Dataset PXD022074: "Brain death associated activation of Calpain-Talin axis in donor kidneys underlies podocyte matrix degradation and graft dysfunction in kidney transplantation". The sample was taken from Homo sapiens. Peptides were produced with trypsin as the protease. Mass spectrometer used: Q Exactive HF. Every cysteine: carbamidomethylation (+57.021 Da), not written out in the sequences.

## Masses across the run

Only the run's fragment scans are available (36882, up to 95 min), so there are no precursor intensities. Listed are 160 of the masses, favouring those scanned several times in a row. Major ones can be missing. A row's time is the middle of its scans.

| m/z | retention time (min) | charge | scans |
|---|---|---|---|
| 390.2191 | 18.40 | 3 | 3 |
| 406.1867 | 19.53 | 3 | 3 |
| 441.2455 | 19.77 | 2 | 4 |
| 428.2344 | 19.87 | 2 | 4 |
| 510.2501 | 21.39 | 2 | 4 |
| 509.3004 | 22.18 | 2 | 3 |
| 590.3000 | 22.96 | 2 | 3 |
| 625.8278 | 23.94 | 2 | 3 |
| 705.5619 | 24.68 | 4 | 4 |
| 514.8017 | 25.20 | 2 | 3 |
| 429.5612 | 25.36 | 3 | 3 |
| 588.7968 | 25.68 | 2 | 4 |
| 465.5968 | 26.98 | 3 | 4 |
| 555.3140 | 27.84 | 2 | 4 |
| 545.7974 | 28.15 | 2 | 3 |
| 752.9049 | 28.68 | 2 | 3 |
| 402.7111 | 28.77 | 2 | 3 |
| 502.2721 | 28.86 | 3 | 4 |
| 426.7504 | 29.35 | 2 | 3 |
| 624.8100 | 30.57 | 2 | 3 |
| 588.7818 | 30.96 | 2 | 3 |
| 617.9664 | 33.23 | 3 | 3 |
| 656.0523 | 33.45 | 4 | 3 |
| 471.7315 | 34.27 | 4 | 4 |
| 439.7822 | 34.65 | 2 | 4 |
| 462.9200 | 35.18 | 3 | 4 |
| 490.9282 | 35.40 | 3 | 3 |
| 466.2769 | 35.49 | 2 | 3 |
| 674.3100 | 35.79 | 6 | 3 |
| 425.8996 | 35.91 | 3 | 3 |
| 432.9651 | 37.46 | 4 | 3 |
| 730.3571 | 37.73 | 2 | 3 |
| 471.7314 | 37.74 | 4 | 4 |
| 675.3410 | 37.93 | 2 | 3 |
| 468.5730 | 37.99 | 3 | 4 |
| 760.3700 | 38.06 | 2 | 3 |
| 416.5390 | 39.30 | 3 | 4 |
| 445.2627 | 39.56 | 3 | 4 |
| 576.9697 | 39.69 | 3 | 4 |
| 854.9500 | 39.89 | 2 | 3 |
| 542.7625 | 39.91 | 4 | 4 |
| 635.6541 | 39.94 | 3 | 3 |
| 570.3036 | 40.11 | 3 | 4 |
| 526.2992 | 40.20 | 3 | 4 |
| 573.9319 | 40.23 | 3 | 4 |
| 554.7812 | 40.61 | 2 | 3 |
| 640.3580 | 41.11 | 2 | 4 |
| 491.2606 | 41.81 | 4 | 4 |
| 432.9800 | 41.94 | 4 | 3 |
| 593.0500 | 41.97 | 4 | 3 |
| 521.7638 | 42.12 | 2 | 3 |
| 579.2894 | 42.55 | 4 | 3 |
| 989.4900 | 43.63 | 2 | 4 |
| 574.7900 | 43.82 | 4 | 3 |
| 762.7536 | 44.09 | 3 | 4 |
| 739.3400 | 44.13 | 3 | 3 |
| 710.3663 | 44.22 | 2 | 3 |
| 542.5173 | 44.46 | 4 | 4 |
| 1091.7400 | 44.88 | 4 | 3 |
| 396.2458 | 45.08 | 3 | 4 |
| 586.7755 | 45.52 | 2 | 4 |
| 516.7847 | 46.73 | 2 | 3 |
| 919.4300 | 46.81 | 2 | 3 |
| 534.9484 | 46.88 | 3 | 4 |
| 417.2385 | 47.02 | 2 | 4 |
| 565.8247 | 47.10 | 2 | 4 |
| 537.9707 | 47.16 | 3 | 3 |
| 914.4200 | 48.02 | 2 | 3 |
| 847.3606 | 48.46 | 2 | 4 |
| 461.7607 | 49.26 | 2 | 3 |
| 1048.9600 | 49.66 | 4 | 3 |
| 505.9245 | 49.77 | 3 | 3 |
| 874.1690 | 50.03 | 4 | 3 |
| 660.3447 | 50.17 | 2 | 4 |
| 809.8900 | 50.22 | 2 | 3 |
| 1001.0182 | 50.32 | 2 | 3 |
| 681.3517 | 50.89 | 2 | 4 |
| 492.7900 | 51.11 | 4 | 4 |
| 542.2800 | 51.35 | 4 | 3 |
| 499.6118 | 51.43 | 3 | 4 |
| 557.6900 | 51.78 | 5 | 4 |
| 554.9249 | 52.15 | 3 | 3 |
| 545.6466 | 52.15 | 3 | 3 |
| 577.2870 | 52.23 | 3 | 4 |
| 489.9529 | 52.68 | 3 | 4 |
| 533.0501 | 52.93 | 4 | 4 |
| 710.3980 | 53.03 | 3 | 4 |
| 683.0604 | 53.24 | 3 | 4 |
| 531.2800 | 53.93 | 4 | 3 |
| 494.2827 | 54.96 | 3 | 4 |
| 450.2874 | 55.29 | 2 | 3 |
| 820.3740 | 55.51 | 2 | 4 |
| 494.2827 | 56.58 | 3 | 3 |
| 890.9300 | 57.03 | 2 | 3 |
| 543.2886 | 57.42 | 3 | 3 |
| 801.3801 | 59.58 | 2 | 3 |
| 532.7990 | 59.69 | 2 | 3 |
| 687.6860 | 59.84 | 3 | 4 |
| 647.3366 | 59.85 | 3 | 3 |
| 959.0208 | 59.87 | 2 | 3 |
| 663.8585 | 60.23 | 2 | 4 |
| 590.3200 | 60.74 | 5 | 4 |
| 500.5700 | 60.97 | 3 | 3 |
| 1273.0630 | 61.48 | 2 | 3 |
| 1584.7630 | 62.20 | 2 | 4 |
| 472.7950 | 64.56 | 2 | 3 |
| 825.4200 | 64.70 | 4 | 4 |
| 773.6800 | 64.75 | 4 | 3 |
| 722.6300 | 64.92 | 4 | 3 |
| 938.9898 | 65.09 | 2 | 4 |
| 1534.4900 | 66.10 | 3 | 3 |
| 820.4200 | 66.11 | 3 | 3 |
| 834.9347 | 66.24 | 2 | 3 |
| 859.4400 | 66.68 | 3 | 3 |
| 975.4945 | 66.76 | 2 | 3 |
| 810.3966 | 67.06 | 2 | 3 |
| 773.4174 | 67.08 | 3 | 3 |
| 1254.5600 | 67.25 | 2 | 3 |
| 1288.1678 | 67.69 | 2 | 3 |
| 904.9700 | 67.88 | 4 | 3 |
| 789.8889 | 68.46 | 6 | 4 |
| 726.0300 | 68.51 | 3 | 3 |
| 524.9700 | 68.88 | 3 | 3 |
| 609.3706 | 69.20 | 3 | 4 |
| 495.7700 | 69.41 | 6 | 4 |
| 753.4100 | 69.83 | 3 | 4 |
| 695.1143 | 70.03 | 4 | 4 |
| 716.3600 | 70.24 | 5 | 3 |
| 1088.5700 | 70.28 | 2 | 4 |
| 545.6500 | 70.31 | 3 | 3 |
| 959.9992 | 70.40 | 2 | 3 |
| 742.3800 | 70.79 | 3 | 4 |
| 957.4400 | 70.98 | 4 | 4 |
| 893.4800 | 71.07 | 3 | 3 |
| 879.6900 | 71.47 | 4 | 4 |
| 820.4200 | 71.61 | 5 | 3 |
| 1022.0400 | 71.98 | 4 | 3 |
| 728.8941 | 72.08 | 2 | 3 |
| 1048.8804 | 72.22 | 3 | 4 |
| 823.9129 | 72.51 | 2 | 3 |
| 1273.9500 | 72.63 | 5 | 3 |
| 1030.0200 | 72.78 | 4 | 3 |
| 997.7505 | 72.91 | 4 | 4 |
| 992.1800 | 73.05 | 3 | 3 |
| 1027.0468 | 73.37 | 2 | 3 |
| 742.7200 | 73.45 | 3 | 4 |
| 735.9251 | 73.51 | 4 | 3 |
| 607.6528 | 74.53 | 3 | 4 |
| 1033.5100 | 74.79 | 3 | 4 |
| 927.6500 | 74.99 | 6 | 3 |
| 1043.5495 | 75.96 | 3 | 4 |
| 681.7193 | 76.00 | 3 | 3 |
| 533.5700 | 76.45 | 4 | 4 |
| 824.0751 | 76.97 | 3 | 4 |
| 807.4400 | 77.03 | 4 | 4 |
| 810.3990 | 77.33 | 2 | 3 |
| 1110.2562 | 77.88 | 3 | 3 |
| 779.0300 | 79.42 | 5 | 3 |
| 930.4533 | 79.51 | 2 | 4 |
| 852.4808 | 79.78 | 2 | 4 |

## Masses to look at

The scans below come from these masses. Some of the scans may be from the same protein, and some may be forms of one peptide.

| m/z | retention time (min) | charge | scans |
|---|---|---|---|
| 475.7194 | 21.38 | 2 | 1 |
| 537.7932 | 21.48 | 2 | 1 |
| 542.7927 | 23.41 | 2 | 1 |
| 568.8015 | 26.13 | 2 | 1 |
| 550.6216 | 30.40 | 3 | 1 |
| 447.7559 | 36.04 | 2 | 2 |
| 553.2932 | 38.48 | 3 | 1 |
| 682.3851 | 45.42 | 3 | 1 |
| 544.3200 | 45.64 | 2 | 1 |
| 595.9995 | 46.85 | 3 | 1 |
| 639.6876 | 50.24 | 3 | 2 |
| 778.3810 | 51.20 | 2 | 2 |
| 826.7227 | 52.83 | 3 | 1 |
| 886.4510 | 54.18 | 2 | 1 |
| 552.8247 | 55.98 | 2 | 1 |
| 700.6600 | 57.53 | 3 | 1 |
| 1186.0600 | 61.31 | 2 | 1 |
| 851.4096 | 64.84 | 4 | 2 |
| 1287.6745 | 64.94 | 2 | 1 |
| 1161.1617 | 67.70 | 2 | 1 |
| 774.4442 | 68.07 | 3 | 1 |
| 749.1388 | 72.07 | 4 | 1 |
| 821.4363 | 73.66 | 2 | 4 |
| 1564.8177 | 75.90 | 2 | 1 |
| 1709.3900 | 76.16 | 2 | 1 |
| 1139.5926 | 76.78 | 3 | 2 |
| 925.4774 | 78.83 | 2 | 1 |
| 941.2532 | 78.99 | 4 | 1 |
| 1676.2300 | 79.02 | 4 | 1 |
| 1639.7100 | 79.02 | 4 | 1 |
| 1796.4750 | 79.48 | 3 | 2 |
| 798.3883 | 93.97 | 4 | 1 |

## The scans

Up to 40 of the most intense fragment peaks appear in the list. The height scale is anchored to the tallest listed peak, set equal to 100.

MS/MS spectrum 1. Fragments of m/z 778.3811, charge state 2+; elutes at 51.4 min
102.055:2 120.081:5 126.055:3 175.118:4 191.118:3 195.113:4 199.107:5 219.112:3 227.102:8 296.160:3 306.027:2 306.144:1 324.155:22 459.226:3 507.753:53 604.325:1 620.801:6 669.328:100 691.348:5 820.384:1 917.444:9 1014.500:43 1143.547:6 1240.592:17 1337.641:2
Identified fragments:
669.33 y12^2
507.75 y9^2
1014.50 y9
324.16 int(PPE)
1240.59 y11
917.44 y8
227.10 int(PE)
1143.55 y10
620.80 y11^2
691.35 y6
199.11 int(PE-CO)
120.08 immonium F
195.11 int(PP)
175.12 y1
219.11 b2
191.12 a2
459.23 y8^2
1337.64 y12
102.06 immonium E
604.33 y5
306.14 int(PPE-H2O)
820.38 y7
Match: FAPPEPPESWSGVR
Probability correct: 0.99

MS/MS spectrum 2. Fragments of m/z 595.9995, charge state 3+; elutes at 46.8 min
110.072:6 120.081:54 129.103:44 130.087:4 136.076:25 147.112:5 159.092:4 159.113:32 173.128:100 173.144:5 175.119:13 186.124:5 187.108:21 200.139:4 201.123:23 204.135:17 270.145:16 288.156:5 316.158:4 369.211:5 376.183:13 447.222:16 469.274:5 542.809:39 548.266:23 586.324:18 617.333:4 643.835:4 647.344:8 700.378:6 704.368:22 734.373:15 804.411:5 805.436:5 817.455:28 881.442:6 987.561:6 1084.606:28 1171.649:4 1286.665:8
Identified fragments:
173.13 a2
542.81 y10^2
159.11 int(SV-CO)
1084.61 y10
817.46 y7
201.12 b2
704.37 y6
187.11 int(SV)
586.32 y11^2
270.15 b3-H2O
175.12 y1
1286.67 y12
987.56 y9
700.38 y13^2
369.21 b4-H2O
288.16 b3
643.84 y12^2
617.33 y5
1171.65 y11
Match: SISVIDSPGILSGEKQR
Probability correct: 0.90
Probable co-eluting peptide: GKVVYEAGVFSVTAGDGK, charge 3, m/z 595.31; its peaks: y1 147.11, b2 186.12, y2 204.14, y4 376.18, y5 447.22, y6 548.27, y9 881.44

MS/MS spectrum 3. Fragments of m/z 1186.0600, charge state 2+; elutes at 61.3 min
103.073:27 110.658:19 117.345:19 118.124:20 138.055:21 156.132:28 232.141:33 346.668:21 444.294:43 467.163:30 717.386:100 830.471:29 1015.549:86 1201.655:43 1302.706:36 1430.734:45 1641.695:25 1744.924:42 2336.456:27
Identified fragments:
717.39 y7
1015.55 y10
1201.66 y12
444.29 y4
1744.92 y18
1302.71 y13
232.14 y2
467.16 b4
830.47 y8
Match: TM(+15.99)M(+15.99)ACGGSIQTSVNALSADVLGR
Probability correct: 0.90

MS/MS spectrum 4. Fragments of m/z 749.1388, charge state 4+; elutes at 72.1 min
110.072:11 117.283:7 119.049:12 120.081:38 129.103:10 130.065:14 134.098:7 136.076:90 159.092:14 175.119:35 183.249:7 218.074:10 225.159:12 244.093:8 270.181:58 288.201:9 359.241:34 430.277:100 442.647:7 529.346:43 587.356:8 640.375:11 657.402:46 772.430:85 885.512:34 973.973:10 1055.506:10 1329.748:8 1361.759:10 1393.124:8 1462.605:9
Identified fragments:
430.28 y4
136.08 immonium Y
772.43 y7
270.18 b3
657.40 y6
529.35 y5
120.08 immonium F
175.12 y1
885.51 y8
359.24 y3
159.09 immonium W
110.07 immonium H
640.38 y6-NH3
288.20 y2
244.09 int(DQ)
587.36 b6
Match: LGVLGFFSTGDKHATGNWGYLDQVAALR
Probability correct: 0.90

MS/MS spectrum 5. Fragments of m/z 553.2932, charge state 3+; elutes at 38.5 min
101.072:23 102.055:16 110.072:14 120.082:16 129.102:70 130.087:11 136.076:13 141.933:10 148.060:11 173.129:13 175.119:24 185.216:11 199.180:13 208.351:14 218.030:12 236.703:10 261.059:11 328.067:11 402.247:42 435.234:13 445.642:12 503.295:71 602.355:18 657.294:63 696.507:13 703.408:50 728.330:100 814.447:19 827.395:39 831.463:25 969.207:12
Identified fragments:
728.33 b8
503.30 y5
657.29 b7
703.41 y7
402.25 y4
827.40 b9
831.46 y8
175.12 y1
101.07 immonium Q
814.45 y8-NH3
602.36 y6
102.06 a1
Match: ERAGGADAVQTVTGGLR
Probability correct: 0.99

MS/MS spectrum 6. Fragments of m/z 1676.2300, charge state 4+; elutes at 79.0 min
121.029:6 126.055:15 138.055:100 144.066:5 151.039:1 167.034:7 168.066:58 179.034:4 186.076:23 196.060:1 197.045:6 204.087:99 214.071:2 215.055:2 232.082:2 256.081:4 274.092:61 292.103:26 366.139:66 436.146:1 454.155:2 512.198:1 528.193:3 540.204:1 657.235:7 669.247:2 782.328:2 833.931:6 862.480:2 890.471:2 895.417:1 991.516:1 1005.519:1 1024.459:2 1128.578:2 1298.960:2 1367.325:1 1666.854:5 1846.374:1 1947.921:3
Identified fragments: -
Match: no reliable match

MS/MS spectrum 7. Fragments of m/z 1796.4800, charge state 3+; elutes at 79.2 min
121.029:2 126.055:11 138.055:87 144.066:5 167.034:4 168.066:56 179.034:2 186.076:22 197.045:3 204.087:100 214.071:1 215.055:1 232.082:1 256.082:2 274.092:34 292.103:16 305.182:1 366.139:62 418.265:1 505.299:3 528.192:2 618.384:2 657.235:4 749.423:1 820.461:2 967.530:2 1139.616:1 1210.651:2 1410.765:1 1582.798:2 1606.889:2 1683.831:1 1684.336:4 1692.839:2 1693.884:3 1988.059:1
Identified fragments: -
Match: unknown

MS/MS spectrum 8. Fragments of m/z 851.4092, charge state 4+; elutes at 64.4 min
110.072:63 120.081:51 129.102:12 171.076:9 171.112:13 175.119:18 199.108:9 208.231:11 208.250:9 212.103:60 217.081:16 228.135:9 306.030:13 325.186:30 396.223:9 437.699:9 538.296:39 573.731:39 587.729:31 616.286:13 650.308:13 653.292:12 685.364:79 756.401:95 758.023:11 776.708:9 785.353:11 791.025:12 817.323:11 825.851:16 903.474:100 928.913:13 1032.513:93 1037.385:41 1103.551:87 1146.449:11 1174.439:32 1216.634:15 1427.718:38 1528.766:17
Identified fragments:
903.47 y7
756.40 y6
1032.51 y8
1103.55 y9
685.36 y5
110.07 immonium H
212.10 int(PN)
120.08 immonium F
1037.39 b9
538.30 y4
1427.72 y12
1174.44 b10
587.73 b10^2
325.19 int(PNL)
175.12 y1
1528.77 y13
217.08 b2
1216.63 y10
171.11 int(PT-CO)
928.91 b16-H2O^2
791.03 b21^3
1146.45 a10
817.32 b14^2
396.22 int(PNLA)
199.11 int(PT)
228.14 int(NL)
Match: TDTSHHDQDHPTFNKITPNLAEFAFSLYR
Probability correct: 0.99

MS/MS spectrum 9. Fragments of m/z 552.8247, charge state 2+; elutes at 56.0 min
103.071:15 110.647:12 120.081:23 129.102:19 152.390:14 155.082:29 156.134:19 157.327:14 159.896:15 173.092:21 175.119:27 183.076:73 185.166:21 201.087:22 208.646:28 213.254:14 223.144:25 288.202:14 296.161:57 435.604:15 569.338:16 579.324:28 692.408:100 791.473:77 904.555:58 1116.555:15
Identified fragments:
791.47 y6
183.08 b2-H2O
904.56 y7
296.16 b3-H2O
175.12 y1
201.09 b2
173.09 a2
Match: EAILQVLYR
Probability correct: 0.90

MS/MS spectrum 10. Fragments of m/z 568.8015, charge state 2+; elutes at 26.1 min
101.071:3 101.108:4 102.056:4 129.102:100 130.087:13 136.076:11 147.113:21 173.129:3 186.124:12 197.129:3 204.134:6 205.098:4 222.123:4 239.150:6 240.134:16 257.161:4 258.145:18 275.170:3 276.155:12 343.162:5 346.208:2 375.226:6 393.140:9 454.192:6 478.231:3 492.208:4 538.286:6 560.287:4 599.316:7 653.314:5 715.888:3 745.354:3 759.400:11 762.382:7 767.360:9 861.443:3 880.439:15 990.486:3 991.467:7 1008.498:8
Identified fragments:
129.10 y1-H2O
147.11 y1
258.15 y2-H2O
240.13 b2-NH3
880.44 y7
130.09 y1-NH3
276.16 y2
136.08 immonium Y
393.14 int(NDY)
767.36 y6
1008.50 y8
991.47 y8-NH3
599.32 b5
762.38 b6
239.15 b2-H2O
375.23 y3
538.29 y4
653.31 y5
343.16 int(IND)
257.16 b2
492.21 int(NDYV)
560.29 precursor-NH3^2
102.06 immonium E
101.11 a1
861.44 b7
990.49 b8
101.07 immonium Q
745.35 b6-NH3
Match: KQINDYVEK
Probability correct: 0.99

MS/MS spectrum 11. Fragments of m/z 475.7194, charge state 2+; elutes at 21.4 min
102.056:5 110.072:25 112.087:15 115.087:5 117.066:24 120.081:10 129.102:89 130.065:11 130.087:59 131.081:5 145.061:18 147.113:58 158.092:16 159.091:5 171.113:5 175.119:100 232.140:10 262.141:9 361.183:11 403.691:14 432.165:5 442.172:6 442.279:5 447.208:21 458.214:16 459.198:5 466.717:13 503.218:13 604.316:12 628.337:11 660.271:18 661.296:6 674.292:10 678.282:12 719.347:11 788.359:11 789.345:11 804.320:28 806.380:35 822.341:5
Identified fragments:
129.10 y1-H2O
130.09 y1-NH3
147.11 y1
806.38 y6
804.32 b7
117.07 a2
447.21 y7^2
145.06 b2
458.21 int(DRW)
112.09 immonium R-NH3
403.69 y6^2
466.72 precursor-H2O^2
503.22 b5
604.32 y4
719.35 y5
788.36 y6-H2O
789.35 y6-NH3
262.14 y2
159.09 immonium W
Match: GSSDRWDK
Probability correct: 0.99

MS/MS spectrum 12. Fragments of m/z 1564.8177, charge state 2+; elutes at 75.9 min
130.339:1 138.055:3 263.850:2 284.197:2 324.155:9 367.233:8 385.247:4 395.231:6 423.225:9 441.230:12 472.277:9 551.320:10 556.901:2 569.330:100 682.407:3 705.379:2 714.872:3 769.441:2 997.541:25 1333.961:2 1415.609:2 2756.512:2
Identified fragments:
569.33 y5
997.54 y9
551.32 y5-H2O
423.23 int(PPEV)
324.16 int(PPE)
472.28 y4
367.23 b4-H2O
395.23 int(SIPP)
385.25 b4
682.41 y6
284.20 b3
769.44 y7
Match: AVLTIDEKGTEAAGAMFLEAIPMSIPPEVK
Probability correct: 0.60

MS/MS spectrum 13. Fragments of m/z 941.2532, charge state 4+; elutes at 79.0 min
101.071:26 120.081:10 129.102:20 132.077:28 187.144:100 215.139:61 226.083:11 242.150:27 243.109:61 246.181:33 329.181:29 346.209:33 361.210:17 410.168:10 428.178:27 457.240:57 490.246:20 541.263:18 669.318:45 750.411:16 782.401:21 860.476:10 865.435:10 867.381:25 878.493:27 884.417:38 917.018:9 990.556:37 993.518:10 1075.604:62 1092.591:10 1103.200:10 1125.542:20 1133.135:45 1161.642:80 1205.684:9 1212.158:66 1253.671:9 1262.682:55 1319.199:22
Identified fragments:
187.14 a2
1161.64 y21^2
1212.16 y22^2
1075.60 y19^2
215.14 b2
243.11 int(NQ)
457.24 b4
1262.68 y23^2
669.32 b6
1133.14 y20^2
884.42 b8
990.56 y17^2
246.18 y2
329.18 b3
242.15 int(QL)
878.49 y7
428.18 int(QPDS)
101.07 immonium Q
867.38 b8-NH3
1319.20 y24^2
1125.54 b10
490.25 y4
129.10 y1-H2O
541.26 int(PDSQL)
361.21 y3
750.41 y6
993.52 y8
860.48 y15^2
1092.59 y9
120.08 immonium F
1253.67 y23-H2O^2
1205.68 y10
917.02 y16^2
Match: TLNQPDSQLQLTTGN(+0.98)GLFLSEGLKLVDKFLEDVK
Probability correct: 0.98

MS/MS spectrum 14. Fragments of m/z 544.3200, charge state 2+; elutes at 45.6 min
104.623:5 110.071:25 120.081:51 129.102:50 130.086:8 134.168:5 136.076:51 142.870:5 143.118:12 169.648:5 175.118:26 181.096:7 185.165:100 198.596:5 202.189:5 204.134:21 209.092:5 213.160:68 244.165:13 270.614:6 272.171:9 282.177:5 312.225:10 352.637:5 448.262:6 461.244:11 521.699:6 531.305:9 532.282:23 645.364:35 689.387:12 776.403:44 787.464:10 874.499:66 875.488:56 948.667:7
Identified fragments:
185.17 a2
213.16 b2
776.40 y7
645.36 y6
175.12 y1
532.28 y5
461.24 y4
312.23 b3
Match: VLVMLAAQSR
Probability correct: 0.99

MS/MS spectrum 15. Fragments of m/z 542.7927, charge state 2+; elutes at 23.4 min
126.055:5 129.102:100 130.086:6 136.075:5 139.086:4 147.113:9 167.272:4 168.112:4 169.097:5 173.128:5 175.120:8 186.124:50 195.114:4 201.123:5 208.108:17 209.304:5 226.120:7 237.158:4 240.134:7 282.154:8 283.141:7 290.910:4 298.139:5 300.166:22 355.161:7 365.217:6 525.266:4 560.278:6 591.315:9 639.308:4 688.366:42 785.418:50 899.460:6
Identified fragments:
129.10 y1-H2O
186.12 b2
785.42 y7
688.37 y6
300.17 b3
147.11 y1
282.15 b3-H2O
283.14 b3-NH3
899.46 y8
365.22 y3
130.09 y1-NH3
201.12 y2-NH3
169.10 b2-NH3
639.31 int(PPPEFA)
168.11 b2-H2O
195.11 int(PP)
Match: GKNPPPEFAK
Probability correct: 0.99

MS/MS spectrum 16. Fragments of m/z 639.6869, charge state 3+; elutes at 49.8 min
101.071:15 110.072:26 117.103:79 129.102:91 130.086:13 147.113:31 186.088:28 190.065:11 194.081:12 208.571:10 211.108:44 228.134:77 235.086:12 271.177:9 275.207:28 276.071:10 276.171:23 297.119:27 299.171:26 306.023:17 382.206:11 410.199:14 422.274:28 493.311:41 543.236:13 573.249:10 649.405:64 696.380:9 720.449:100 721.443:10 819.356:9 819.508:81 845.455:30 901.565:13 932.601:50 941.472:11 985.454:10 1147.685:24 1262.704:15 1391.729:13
Identified fragments:
720.45 y7
129.10 y1-H2O
819.51 y8
228.13 b2
649.41 y6
932.60 y9
211.11 b2-NH3
493.31 y4
147.11 y1
845.46 y17^2
422.27 y3
275.21 y2
186.09 int(QG)
299.17 int(GGAL)
1147.69 y11
276.17 int(FK)
1262.70 y12
101.07 immonium Q
1391.73 y13
130.09 y1-NH3
985.45 b10
696.38 y13^2
Match: VQGGALEDSQLVAGVAFKK
Probability correct: 0.99

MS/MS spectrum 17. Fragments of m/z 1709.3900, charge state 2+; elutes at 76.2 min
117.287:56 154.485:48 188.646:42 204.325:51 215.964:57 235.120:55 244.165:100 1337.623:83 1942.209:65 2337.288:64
Identified fragments: -
Match: unassigned

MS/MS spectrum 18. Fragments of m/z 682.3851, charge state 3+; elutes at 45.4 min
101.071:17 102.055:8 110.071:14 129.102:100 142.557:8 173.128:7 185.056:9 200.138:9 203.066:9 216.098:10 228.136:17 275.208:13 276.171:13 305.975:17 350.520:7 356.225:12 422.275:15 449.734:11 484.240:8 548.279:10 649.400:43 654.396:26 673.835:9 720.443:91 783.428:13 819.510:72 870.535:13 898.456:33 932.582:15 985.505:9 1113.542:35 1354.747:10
Relative to scan 16, the neutral mass is about 128.09 Da heavier. Shared peaks include that scan's y2, y3, y6, y7, y8 and y9. Shifted by that mass: that scan's b2 to 356.23 (b3 here), b10 to 1113.54 (b11 here).
Identified fragments:
129.10 y1-H2O
720.44 y7
819.51 y8
649.40 y6
1113.54 b11
898.46 b9
654.40 b7
228.14 int(VQ)
101.07 immonium Q
422.28 y3
932.58 y9
275.21 y2
783.43 b8
276.17 int(FK)
356.23 b3
449.73 b9^2
548.28 b11-H2O^2
216.10 int(SQ)
185.06 int(DS-H2O)
985.51 b10
200.14 int(VQ-CO)
203.07 int(DS)
102.06 immonium E
484.24 b10-H2O^2
Match: KVQGGALEDSQLVAGVAFKK
Probability correct: 0.99

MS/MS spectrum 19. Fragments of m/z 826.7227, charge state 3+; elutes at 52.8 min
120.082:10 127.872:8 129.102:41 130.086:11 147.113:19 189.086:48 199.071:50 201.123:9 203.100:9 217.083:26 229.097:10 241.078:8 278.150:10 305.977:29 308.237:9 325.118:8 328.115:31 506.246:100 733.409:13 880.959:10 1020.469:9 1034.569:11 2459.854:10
Identified fragments:
506.25 y4
199.07 b2-H2O
189.09 a2
129.10 y1-H2O
328.12 b3-H2O
217.08 b2
147.11 y1
733.41 y6
1034.57 y9
130.09 y1-NH3
278.15 y2
120.08 immonium F
201.12 int(VT)
Match: DTEEEDFHVDQVTTVKVPMMK
Probability correct: 0.90

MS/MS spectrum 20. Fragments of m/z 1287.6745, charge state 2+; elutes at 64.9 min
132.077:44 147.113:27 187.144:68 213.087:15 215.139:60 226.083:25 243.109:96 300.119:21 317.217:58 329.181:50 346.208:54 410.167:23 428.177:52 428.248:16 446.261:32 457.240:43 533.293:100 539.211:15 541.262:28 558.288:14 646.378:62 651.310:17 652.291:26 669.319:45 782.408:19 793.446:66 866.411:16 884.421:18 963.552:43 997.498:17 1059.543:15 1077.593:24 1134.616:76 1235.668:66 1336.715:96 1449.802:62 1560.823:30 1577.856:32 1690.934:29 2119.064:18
Relative to scan 13, this peptide measures about 1187.65 Da lighter. Shared peaks include scan 13's b2, b3, b4, b6 and b8.
Identified fragments:
533.29 y5
1336.72 y13
243.11 int(NQ)
1134.62 y11
187.14 a2
793.45 y7
1235.67 y12
1449.80 y14
646.38 y6
215.14 b2
317.22 y3
428.18 int(QPDS)
329.18 b3
669.32 b6
963.55 y9
457.24 b4
446.26 y4
1577.86 y15
1560.82 y15-NH3
1690.93 y16
541.26 int(PDSQL)
147.11 y1
652.29 b6-NH3
1077.59 y10
300.12 int(PDS)
884.42 b8
997.50 b9
651.31 b6-H2O
428.25 y4-H2O
866.41 b8-H2O
213.09 int(PD)
Match: TLNQPDSQLQLTTGNGLFLSEGLK
Probability correct: 0.99

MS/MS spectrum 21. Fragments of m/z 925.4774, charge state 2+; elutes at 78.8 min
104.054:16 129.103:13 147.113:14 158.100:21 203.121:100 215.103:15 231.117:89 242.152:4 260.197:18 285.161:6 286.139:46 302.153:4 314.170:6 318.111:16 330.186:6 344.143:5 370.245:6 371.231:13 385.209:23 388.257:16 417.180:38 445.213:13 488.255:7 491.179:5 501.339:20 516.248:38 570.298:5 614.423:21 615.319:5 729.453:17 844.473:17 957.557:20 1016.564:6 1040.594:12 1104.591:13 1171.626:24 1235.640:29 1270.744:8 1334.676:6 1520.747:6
Identified fragments:
203.12 a2
231.12 b2
286.14 int(VDA)
417.18 int(DAVM)
516.25 b5
1235.64 y10
385.21 int(VVDA)
614.42 y5
957.56 y8
501.34 y4
260.20 y2
729.45 y6
844.47 y7
104.05 immonium M
388.26 y3
215.10 int(VD)
147.11 y1
129.10 y1-H2O
445.21 b4
1104.59 y9
371.23 y3-NH3
1040.59 y9-CH4SO
488.26 a5
370.25 y3-H2O
330.19 b3
314.17 int(VVD)
344.14 int(LDD)
615.32 b6
491.18 int(M(+15.99)LDD)
302.15 int(AVM)
242.15 int(LQ)
Match: MVVDAVMM(+15.99)LDDLLQLK
Probability correct: 0.95

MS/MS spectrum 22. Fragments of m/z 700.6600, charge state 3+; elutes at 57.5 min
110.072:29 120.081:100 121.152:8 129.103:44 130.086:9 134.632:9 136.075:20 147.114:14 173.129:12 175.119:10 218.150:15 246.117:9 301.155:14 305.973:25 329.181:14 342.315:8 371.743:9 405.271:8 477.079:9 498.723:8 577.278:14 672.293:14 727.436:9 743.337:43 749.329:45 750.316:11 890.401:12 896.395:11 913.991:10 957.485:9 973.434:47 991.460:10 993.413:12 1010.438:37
Identified fragments:
120.08 immonium F
973.43 b8-H2O
749.33 y7
129.10 y1-H2O
743.34 b6
1010.44 y9
110.07 immonium H
136.08 immonium Y
218.15 y2
329.18 y3-H2O
672.29 b5
301.16 b2-H2O
147.11 y1
577.28 y5
993.41 y9-NH3
890.40 b7
896.40 y8
991.46 b8
130.09 y1-NH3
Match: (+42.01)-LYHSEAFTVNFGDTEEAK
Probability correct: 0.80

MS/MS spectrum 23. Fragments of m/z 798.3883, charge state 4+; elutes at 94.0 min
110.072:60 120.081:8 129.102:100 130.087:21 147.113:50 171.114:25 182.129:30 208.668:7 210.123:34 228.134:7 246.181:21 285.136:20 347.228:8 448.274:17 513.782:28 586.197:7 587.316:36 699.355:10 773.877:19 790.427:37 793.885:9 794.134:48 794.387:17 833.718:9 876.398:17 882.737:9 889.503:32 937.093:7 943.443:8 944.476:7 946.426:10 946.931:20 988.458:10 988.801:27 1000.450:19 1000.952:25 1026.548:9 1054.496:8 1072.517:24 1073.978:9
Identified fragments:
129.10 y1-H2O
110.07 immonium H
147.11 y1
794.13 precursor-NH3^4
790.43 y7
587.32 y10^2
210.12 b2-H2O
889.50 y8
513.78 y9^2
988.80 y24^3+i
1000.95 b16-NH3^2
1072.52 b8
246.18 y2
130.09 y1-NH3
285.14 int(FH)
946.93 y16^2+i
773.88 y13^2
1000.45 b16-H2O^2
794.39 precursor-NH3^4+i
448.27 y4
699.36 b5
988.46 y24^3
946.43 y16^2
793.89 precursor-H2O^4
1026.55 y9
1073.98 b17-H2O^2
120.08 immonium F
943.44 b15-NH3^2
1054.50 b8-H2O
347.23 y3
228.13 b2
Match: (+42.01)-GKWERPFEVKDTEEEDFHVDQVTTVK
Probability correct: 0.90

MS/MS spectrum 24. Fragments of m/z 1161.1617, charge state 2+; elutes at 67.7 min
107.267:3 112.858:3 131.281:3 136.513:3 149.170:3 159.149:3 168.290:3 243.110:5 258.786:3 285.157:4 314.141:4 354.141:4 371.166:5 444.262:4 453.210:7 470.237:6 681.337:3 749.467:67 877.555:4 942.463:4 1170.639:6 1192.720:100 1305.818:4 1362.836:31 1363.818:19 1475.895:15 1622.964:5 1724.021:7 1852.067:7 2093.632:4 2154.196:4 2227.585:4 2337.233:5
Identified fragments:
1192.72 y11
749.47 y7
1362.84 y13
1475.90 y14
1852.07 y17
1724.02 y16
453.21 b6-NH3
470.24 b6
243.11 b3
371.17 b5
1622.96 y15
354.14 b5-NH3
877.56 y8
444.26 int(PFAK)
942.46 b10-NH3
285.16 int(GVQ)
314.14 b4
1305.82 y12
681.34 b8-H2O
Match: GANAGVQTFLGIPFAKPPLGPLR
Probability correct: 0.99

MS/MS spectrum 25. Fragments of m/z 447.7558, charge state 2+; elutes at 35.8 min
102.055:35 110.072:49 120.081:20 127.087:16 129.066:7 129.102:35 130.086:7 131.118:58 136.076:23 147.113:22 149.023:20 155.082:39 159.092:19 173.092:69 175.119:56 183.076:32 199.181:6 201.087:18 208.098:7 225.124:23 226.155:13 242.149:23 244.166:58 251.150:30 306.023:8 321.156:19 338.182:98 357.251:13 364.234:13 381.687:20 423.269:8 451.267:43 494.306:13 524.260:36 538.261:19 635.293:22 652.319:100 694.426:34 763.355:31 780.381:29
Identified fragments:
338.18 int(SLH)
173.09 a2
244.17 y2
110.07 immonium H
451.27 int(SLHL)
129.10 y1-H2O
102.06 a1
694.43 y6
183.08 b2-H2O
147.11 y1
538.26 b5
201.09 b2
357.25 y3
226.16 y2-H2O
364.23 int(LHL)
494.31 y4
130.09 y1-NH3
Match: (+42.01)-SASLHLPK
Probability correct: 0.80

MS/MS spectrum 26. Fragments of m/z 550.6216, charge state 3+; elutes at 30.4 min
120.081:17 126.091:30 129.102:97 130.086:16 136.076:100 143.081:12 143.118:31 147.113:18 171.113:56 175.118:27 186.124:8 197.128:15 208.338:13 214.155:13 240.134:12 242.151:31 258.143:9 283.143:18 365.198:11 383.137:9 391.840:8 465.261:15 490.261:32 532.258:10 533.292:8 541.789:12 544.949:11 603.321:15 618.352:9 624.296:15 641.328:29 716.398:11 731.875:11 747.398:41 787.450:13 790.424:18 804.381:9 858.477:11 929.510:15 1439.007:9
Identified fragments:
136.08 immonium Y
129.10 y1-H2O
171.11 b1
747.40 y7
490.26 y5
242.15 int(QI)
143.12 a1
641.33 b5
147.11 y1
130.09 y1-NH3
624.30 b5-NH3
214.16 int(QI-CO)
240.13 int(EK-H2O)
544.95 precursor-NH3^3
365.20 y7-H2O^2
804.38 b6
258.14 int(EK)
618.35 y6
186.12 y2-H2O
Match: (+42.01)-KQINDYVEKGTQGK
Probability correct: 0.35

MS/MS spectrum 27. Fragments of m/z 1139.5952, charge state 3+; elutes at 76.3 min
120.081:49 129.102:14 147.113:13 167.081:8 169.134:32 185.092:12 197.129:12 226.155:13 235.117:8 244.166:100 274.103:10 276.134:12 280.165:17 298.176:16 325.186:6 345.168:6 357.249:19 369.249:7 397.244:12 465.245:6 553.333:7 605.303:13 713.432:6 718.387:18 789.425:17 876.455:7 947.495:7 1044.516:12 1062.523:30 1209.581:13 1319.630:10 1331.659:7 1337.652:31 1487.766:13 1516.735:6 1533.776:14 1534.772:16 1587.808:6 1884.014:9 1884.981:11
Identified fragments:
244.17 y2
120.08 immonium F
169.13 int(PV-CO)
1337.65 b12
1062.52 b10
357.25 y3
718.39 b6
280.17 int(PSI-H2O)
789.43 b7
298.18 int(PSI)
1534.77 b14+i
129.10 y1-H2O
1533.78 b14
147.11 y1
605.30 b5
1487.77 y13
226.16 y2-H2O
1209.58 b11
185.09 int(PS)
197.13 int(PV)
1044.52 b10-H2O
276.13 int(FQ)
397.24 int(VPSI)
274.10 int(SAD)
1319.63 b12-H2O
1884.01 y17
235.12 b2
167.08 int(PS-H2O)
1331.66 y11
876.46 b8
369.25 int(IVGV)
553.33 int(PSIVGV)
947.50 b9
325.19 int(QPV)
1516.74 b14-NH3
713.43 y6
465.25 b9-H2O^2
345.17 b3-H2O
Match: HPQELLASADFQPVPSIVGVNNNEFGWLIPK
Probability correct: 0.99

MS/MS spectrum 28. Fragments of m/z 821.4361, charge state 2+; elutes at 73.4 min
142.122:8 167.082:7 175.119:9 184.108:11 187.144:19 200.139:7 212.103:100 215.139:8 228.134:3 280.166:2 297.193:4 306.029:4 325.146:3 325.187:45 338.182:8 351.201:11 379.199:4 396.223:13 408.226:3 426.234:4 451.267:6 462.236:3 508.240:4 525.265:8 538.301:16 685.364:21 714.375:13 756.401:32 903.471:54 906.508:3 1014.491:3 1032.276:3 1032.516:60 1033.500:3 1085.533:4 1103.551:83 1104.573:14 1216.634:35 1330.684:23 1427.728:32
Compared with scan 8, this peptide measures about 1760.75 Da lighter. Shared peaks include scan 8's y4, y5, y6, y7, y8, y9, y10 and y12.
Identified fragments:
212.10 int(PN)
1103.55 y9
1032.52 y8
903.47 y7
325.19 int(PNL)
1216.63 y10
1427.73 y12
756.40 y6
1330.68 y11
685.36 y5
187.14 a2
538.30 y4
1104.57 b10
396.22 int(PNLA)
714.38 y12^2
184.11 int(PN-CO)
175.12 y1
215.14 b2
338.18 y2
525.27 int(PNLAE)
200.14 int(NL-CO)
451.27 y3
1085.53 y9-H2O
426.23 b4
1014.49 y8-H2O
228.13 int(NL)
408.23 b4-H2O
Match: ITPNLAEFAFSLYR
Probability correct: 0.99

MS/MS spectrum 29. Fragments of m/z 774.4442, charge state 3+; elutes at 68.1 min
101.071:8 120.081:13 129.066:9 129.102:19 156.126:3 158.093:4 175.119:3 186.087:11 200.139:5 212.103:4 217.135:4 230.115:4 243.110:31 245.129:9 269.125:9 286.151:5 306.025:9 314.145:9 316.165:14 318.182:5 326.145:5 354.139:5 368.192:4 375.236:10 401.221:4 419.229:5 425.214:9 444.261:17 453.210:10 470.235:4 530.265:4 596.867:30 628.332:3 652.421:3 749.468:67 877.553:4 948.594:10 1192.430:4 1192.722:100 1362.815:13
The same neutral mass as scan 24, in a different charge state and at about the same time. Shared peaks include scan 24's b3, b4, b6, y7, y8, y11 and y13.
Identified fragments:
1192.72 y11
749.47 y7
243.11 b3
596.87 y11^2
444.26 int(PFAK)
316.17 int(PFA)
120.08 immonium F
1362.82 y13
186.09 int(AN)
453.21 b6-NH3
375.24 y7^2
948.59 y9
314.15 b4
129.07 b2
245.13 int(PF)
101.07 a2
354.14 b5-NH3
286.15 a4
200.14 int(AK)
318.18 int(FLG)
419.23 int(TFLG)
158.09 y1-NH3
217.14 int(PF-CO)
877.55 y8
212.10 int(QT-H2O)
470.24 b6
230.12 int(QT)
175.12 y1
652.42 y6
Match: GANAGVQTFLGIPFAKPPLGPLR
Probability correct: 0.99

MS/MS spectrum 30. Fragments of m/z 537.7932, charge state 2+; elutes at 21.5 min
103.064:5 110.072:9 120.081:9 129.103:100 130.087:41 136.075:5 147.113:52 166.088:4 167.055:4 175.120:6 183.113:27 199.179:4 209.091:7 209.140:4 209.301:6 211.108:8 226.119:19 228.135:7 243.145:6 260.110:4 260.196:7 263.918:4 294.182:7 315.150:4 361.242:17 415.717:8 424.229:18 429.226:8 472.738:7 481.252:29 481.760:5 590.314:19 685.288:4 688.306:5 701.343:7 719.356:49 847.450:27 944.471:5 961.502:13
Identified fragments:
129.10 y1-H2O
147.11 y1
719.36 y6
130.09 y1-NH3
481.25 y8^2
847.45 y7
590.31 y5
424.23 y7^2
361.24 y3
961.50 y8
211.11 b2-NH3
415.72 y7-NH3^2
472.74 y8-NH3^2
701.34 y6-H2O
228.14 b2
260.20 y2
243.15 int(NK)
944.47 y8-NH3
Match: LNKENDTLK
Probability correct: 0.99

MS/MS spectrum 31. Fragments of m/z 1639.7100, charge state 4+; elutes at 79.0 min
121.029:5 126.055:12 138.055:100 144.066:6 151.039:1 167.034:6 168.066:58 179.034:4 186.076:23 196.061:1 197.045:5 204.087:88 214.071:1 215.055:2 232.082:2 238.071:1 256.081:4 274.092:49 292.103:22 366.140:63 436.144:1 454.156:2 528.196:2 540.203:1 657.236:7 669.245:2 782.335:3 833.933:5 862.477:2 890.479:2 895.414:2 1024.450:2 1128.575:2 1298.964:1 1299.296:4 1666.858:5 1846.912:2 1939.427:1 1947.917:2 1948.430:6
Identified fragments: -
Match: no peptide assigned

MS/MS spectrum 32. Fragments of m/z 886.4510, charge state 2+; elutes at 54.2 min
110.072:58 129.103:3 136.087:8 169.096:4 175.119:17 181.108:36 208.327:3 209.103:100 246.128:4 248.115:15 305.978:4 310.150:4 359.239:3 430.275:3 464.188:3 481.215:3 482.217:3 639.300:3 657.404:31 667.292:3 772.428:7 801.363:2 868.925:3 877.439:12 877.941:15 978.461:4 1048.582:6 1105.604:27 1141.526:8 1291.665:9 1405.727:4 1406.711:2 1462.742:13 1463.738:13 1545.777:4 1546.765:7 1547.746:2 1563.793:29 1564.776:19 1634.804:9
Compared with scan 4, the neutral mass is about 1221.64 Da lighter. The peaks in common include that scan's y1, y3, y4, y6 and y7.
Identified fragments:
209.10 b2
110.07 immonium H
181.11 a2
657.40 y6
1563.79 y14
1105.60 y10
175.12 y1
877.94 precursor-NH3^2
1463.74 y13+i
1462.74 y13
877.44 precursor-H2O^2
1634.80 y15
1291.67 y11
772.43 y7
1546.77 y14-NH3
1048.58 y9
310.15 b3
1545.78 y14-H2O
1405.73 y12
464.19 b5-NH3
667.29 b6
639.30 a6
430.28 y4
359.24 y3
481.22 b5
Match: HATGNWGYLDQVAALR
Probability correct: 0.99

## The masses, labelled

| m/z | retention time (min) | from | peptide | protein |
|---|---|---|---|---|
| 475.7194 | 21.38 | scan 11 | GSSDRWDK | DNAJC1 |
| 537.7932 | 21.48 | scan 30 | LNKENDTLK | GORASP1 |
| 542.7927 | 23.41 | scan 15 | GKNPPPEFAK | KPNA6 |
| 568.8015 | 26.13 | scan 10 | KQINDYVEK | SERPINA1 |
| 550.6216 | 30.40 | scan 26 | (+42.01)-KQINDYVEKGTQGK (only a guess) | SERPINA1, if the peptide is right |
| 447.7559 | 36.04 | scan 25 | (+42.01)-SASLHLPK (uncertain) | SERPINA1, if the peptide is right |
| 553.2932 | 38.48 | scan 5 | ERAGGADAVQTVTGGLR | EHD4 |
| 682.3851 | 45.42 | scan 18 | KVQGGALEDSQLVAGVAFKK | CCT7 |
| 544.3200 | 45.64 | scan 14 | VLVMLAAQSR | TBRG4 |
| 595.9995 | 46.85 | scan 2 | SISVIDSPGILSGEKQR | EHD4 |
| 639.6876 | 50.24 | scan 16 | VQGGALEDSQLVAGVAFKK | CCT7 |
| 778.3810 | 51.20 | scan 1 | FAPPEPPESWSGVR | CES2 |
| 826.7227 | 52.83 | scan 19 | DTEEEDFHVDQVTTVKVPMMK | SERPINA1 |
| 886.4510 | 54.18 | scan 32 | HATGNWGYLDQVAALR | CES2 |
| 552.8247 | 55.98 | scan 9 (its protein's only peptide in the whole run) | EAILQVLYR | SYTL3 (rests on one peptide) |
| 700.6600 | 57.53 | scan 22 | (+42.01)-LYHSEAFTVNFGDTEEAK (uncertain) | SERPINA1, if the peptide is right |
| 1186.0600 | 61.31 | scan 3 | TM(+15.99)M(+15.99)ACGGSIQTSVNALSADVLGR | CCT7 |
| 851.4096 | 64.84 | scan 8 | TDTSHHDQDHPTFNKITPNLAEFAFSLYR | SERPINA1 |
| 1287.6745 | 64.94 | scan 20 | TLNQPDSQLQLTTGNGLFLSEGLK | SERPINA1 |
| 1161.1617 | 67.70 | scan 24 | GANAGVQTFLGIPFAKPPLGPLR | CES2 |
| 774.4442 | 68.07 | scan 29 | GANAGVQTFLGIPFAKPPLGPLR | CES2 |
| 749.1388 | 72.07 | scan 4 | LGVLGFFSTGDKHATGNWGYLDQVAALR | CES2 |
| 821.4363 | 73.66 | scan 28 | ITPNLAEFAFSLYR | SERPINA1 |
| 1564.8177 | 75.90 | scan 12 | AVLTIDEKGTEAAGAMFLEAIPMSIPPEVK (uncertain) | SERPINA1, if the peptide is right |
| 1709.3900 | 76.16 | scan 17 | not assigned | - |
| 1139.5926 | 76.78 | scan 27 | HPQELLASADFQPVPSIVGVNNNEFGWLIPK | CES2 |
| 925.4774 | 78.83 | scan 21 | MVVDAVMM(+15.99)LDDLLQLK | CCT7 |
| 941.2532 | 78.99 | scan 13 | TLNQPDSQLQLTTGN(+0.98)GLFLSEGLKLVDKFLEDVK | SERPINA1 |
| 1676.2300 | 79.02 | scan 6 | not assigned | - |
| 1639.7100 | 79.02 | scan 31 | not assigned | - |
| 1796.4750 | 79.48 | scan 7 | not assigned | - |
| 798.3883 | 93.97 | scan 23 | (+42.01)-GKWERPFEVKDTEEEDFHVDQVTTVK | SERPINA1 |

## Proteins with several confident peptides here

- Scans 1, 4, 24, 27, 29 and 32: 5 peptides of Cocaine esterase (CES2, O00748). These scans cover residues 50-86, 179-206 and 322-352 of its 559 residues.
- Scans 2 and 5: 2 peptides of EH domain-containing protein 4 (EHD4, Q9H223). These scans cover residues 13-29 and 151-167 of its 541 residues.
- Scans 3, 16, 18 and 21: 4 peptides of T-complex protein 1 subunit eta (CCT7, Q99832). These scans cover residues 178-193, 199-218 and 322-344 of its 543 residues.
- Scans 8, 10, 13, 19, 20, 23 and 28: 7 peptides of Alpha-1-antitrypsin (SERPINA1, P01009). These scans cover residues 35-63, 126-159, 179-187 and 216-246 of its 418 residues. Scans 12, 22, 25 and 26 may belong here too.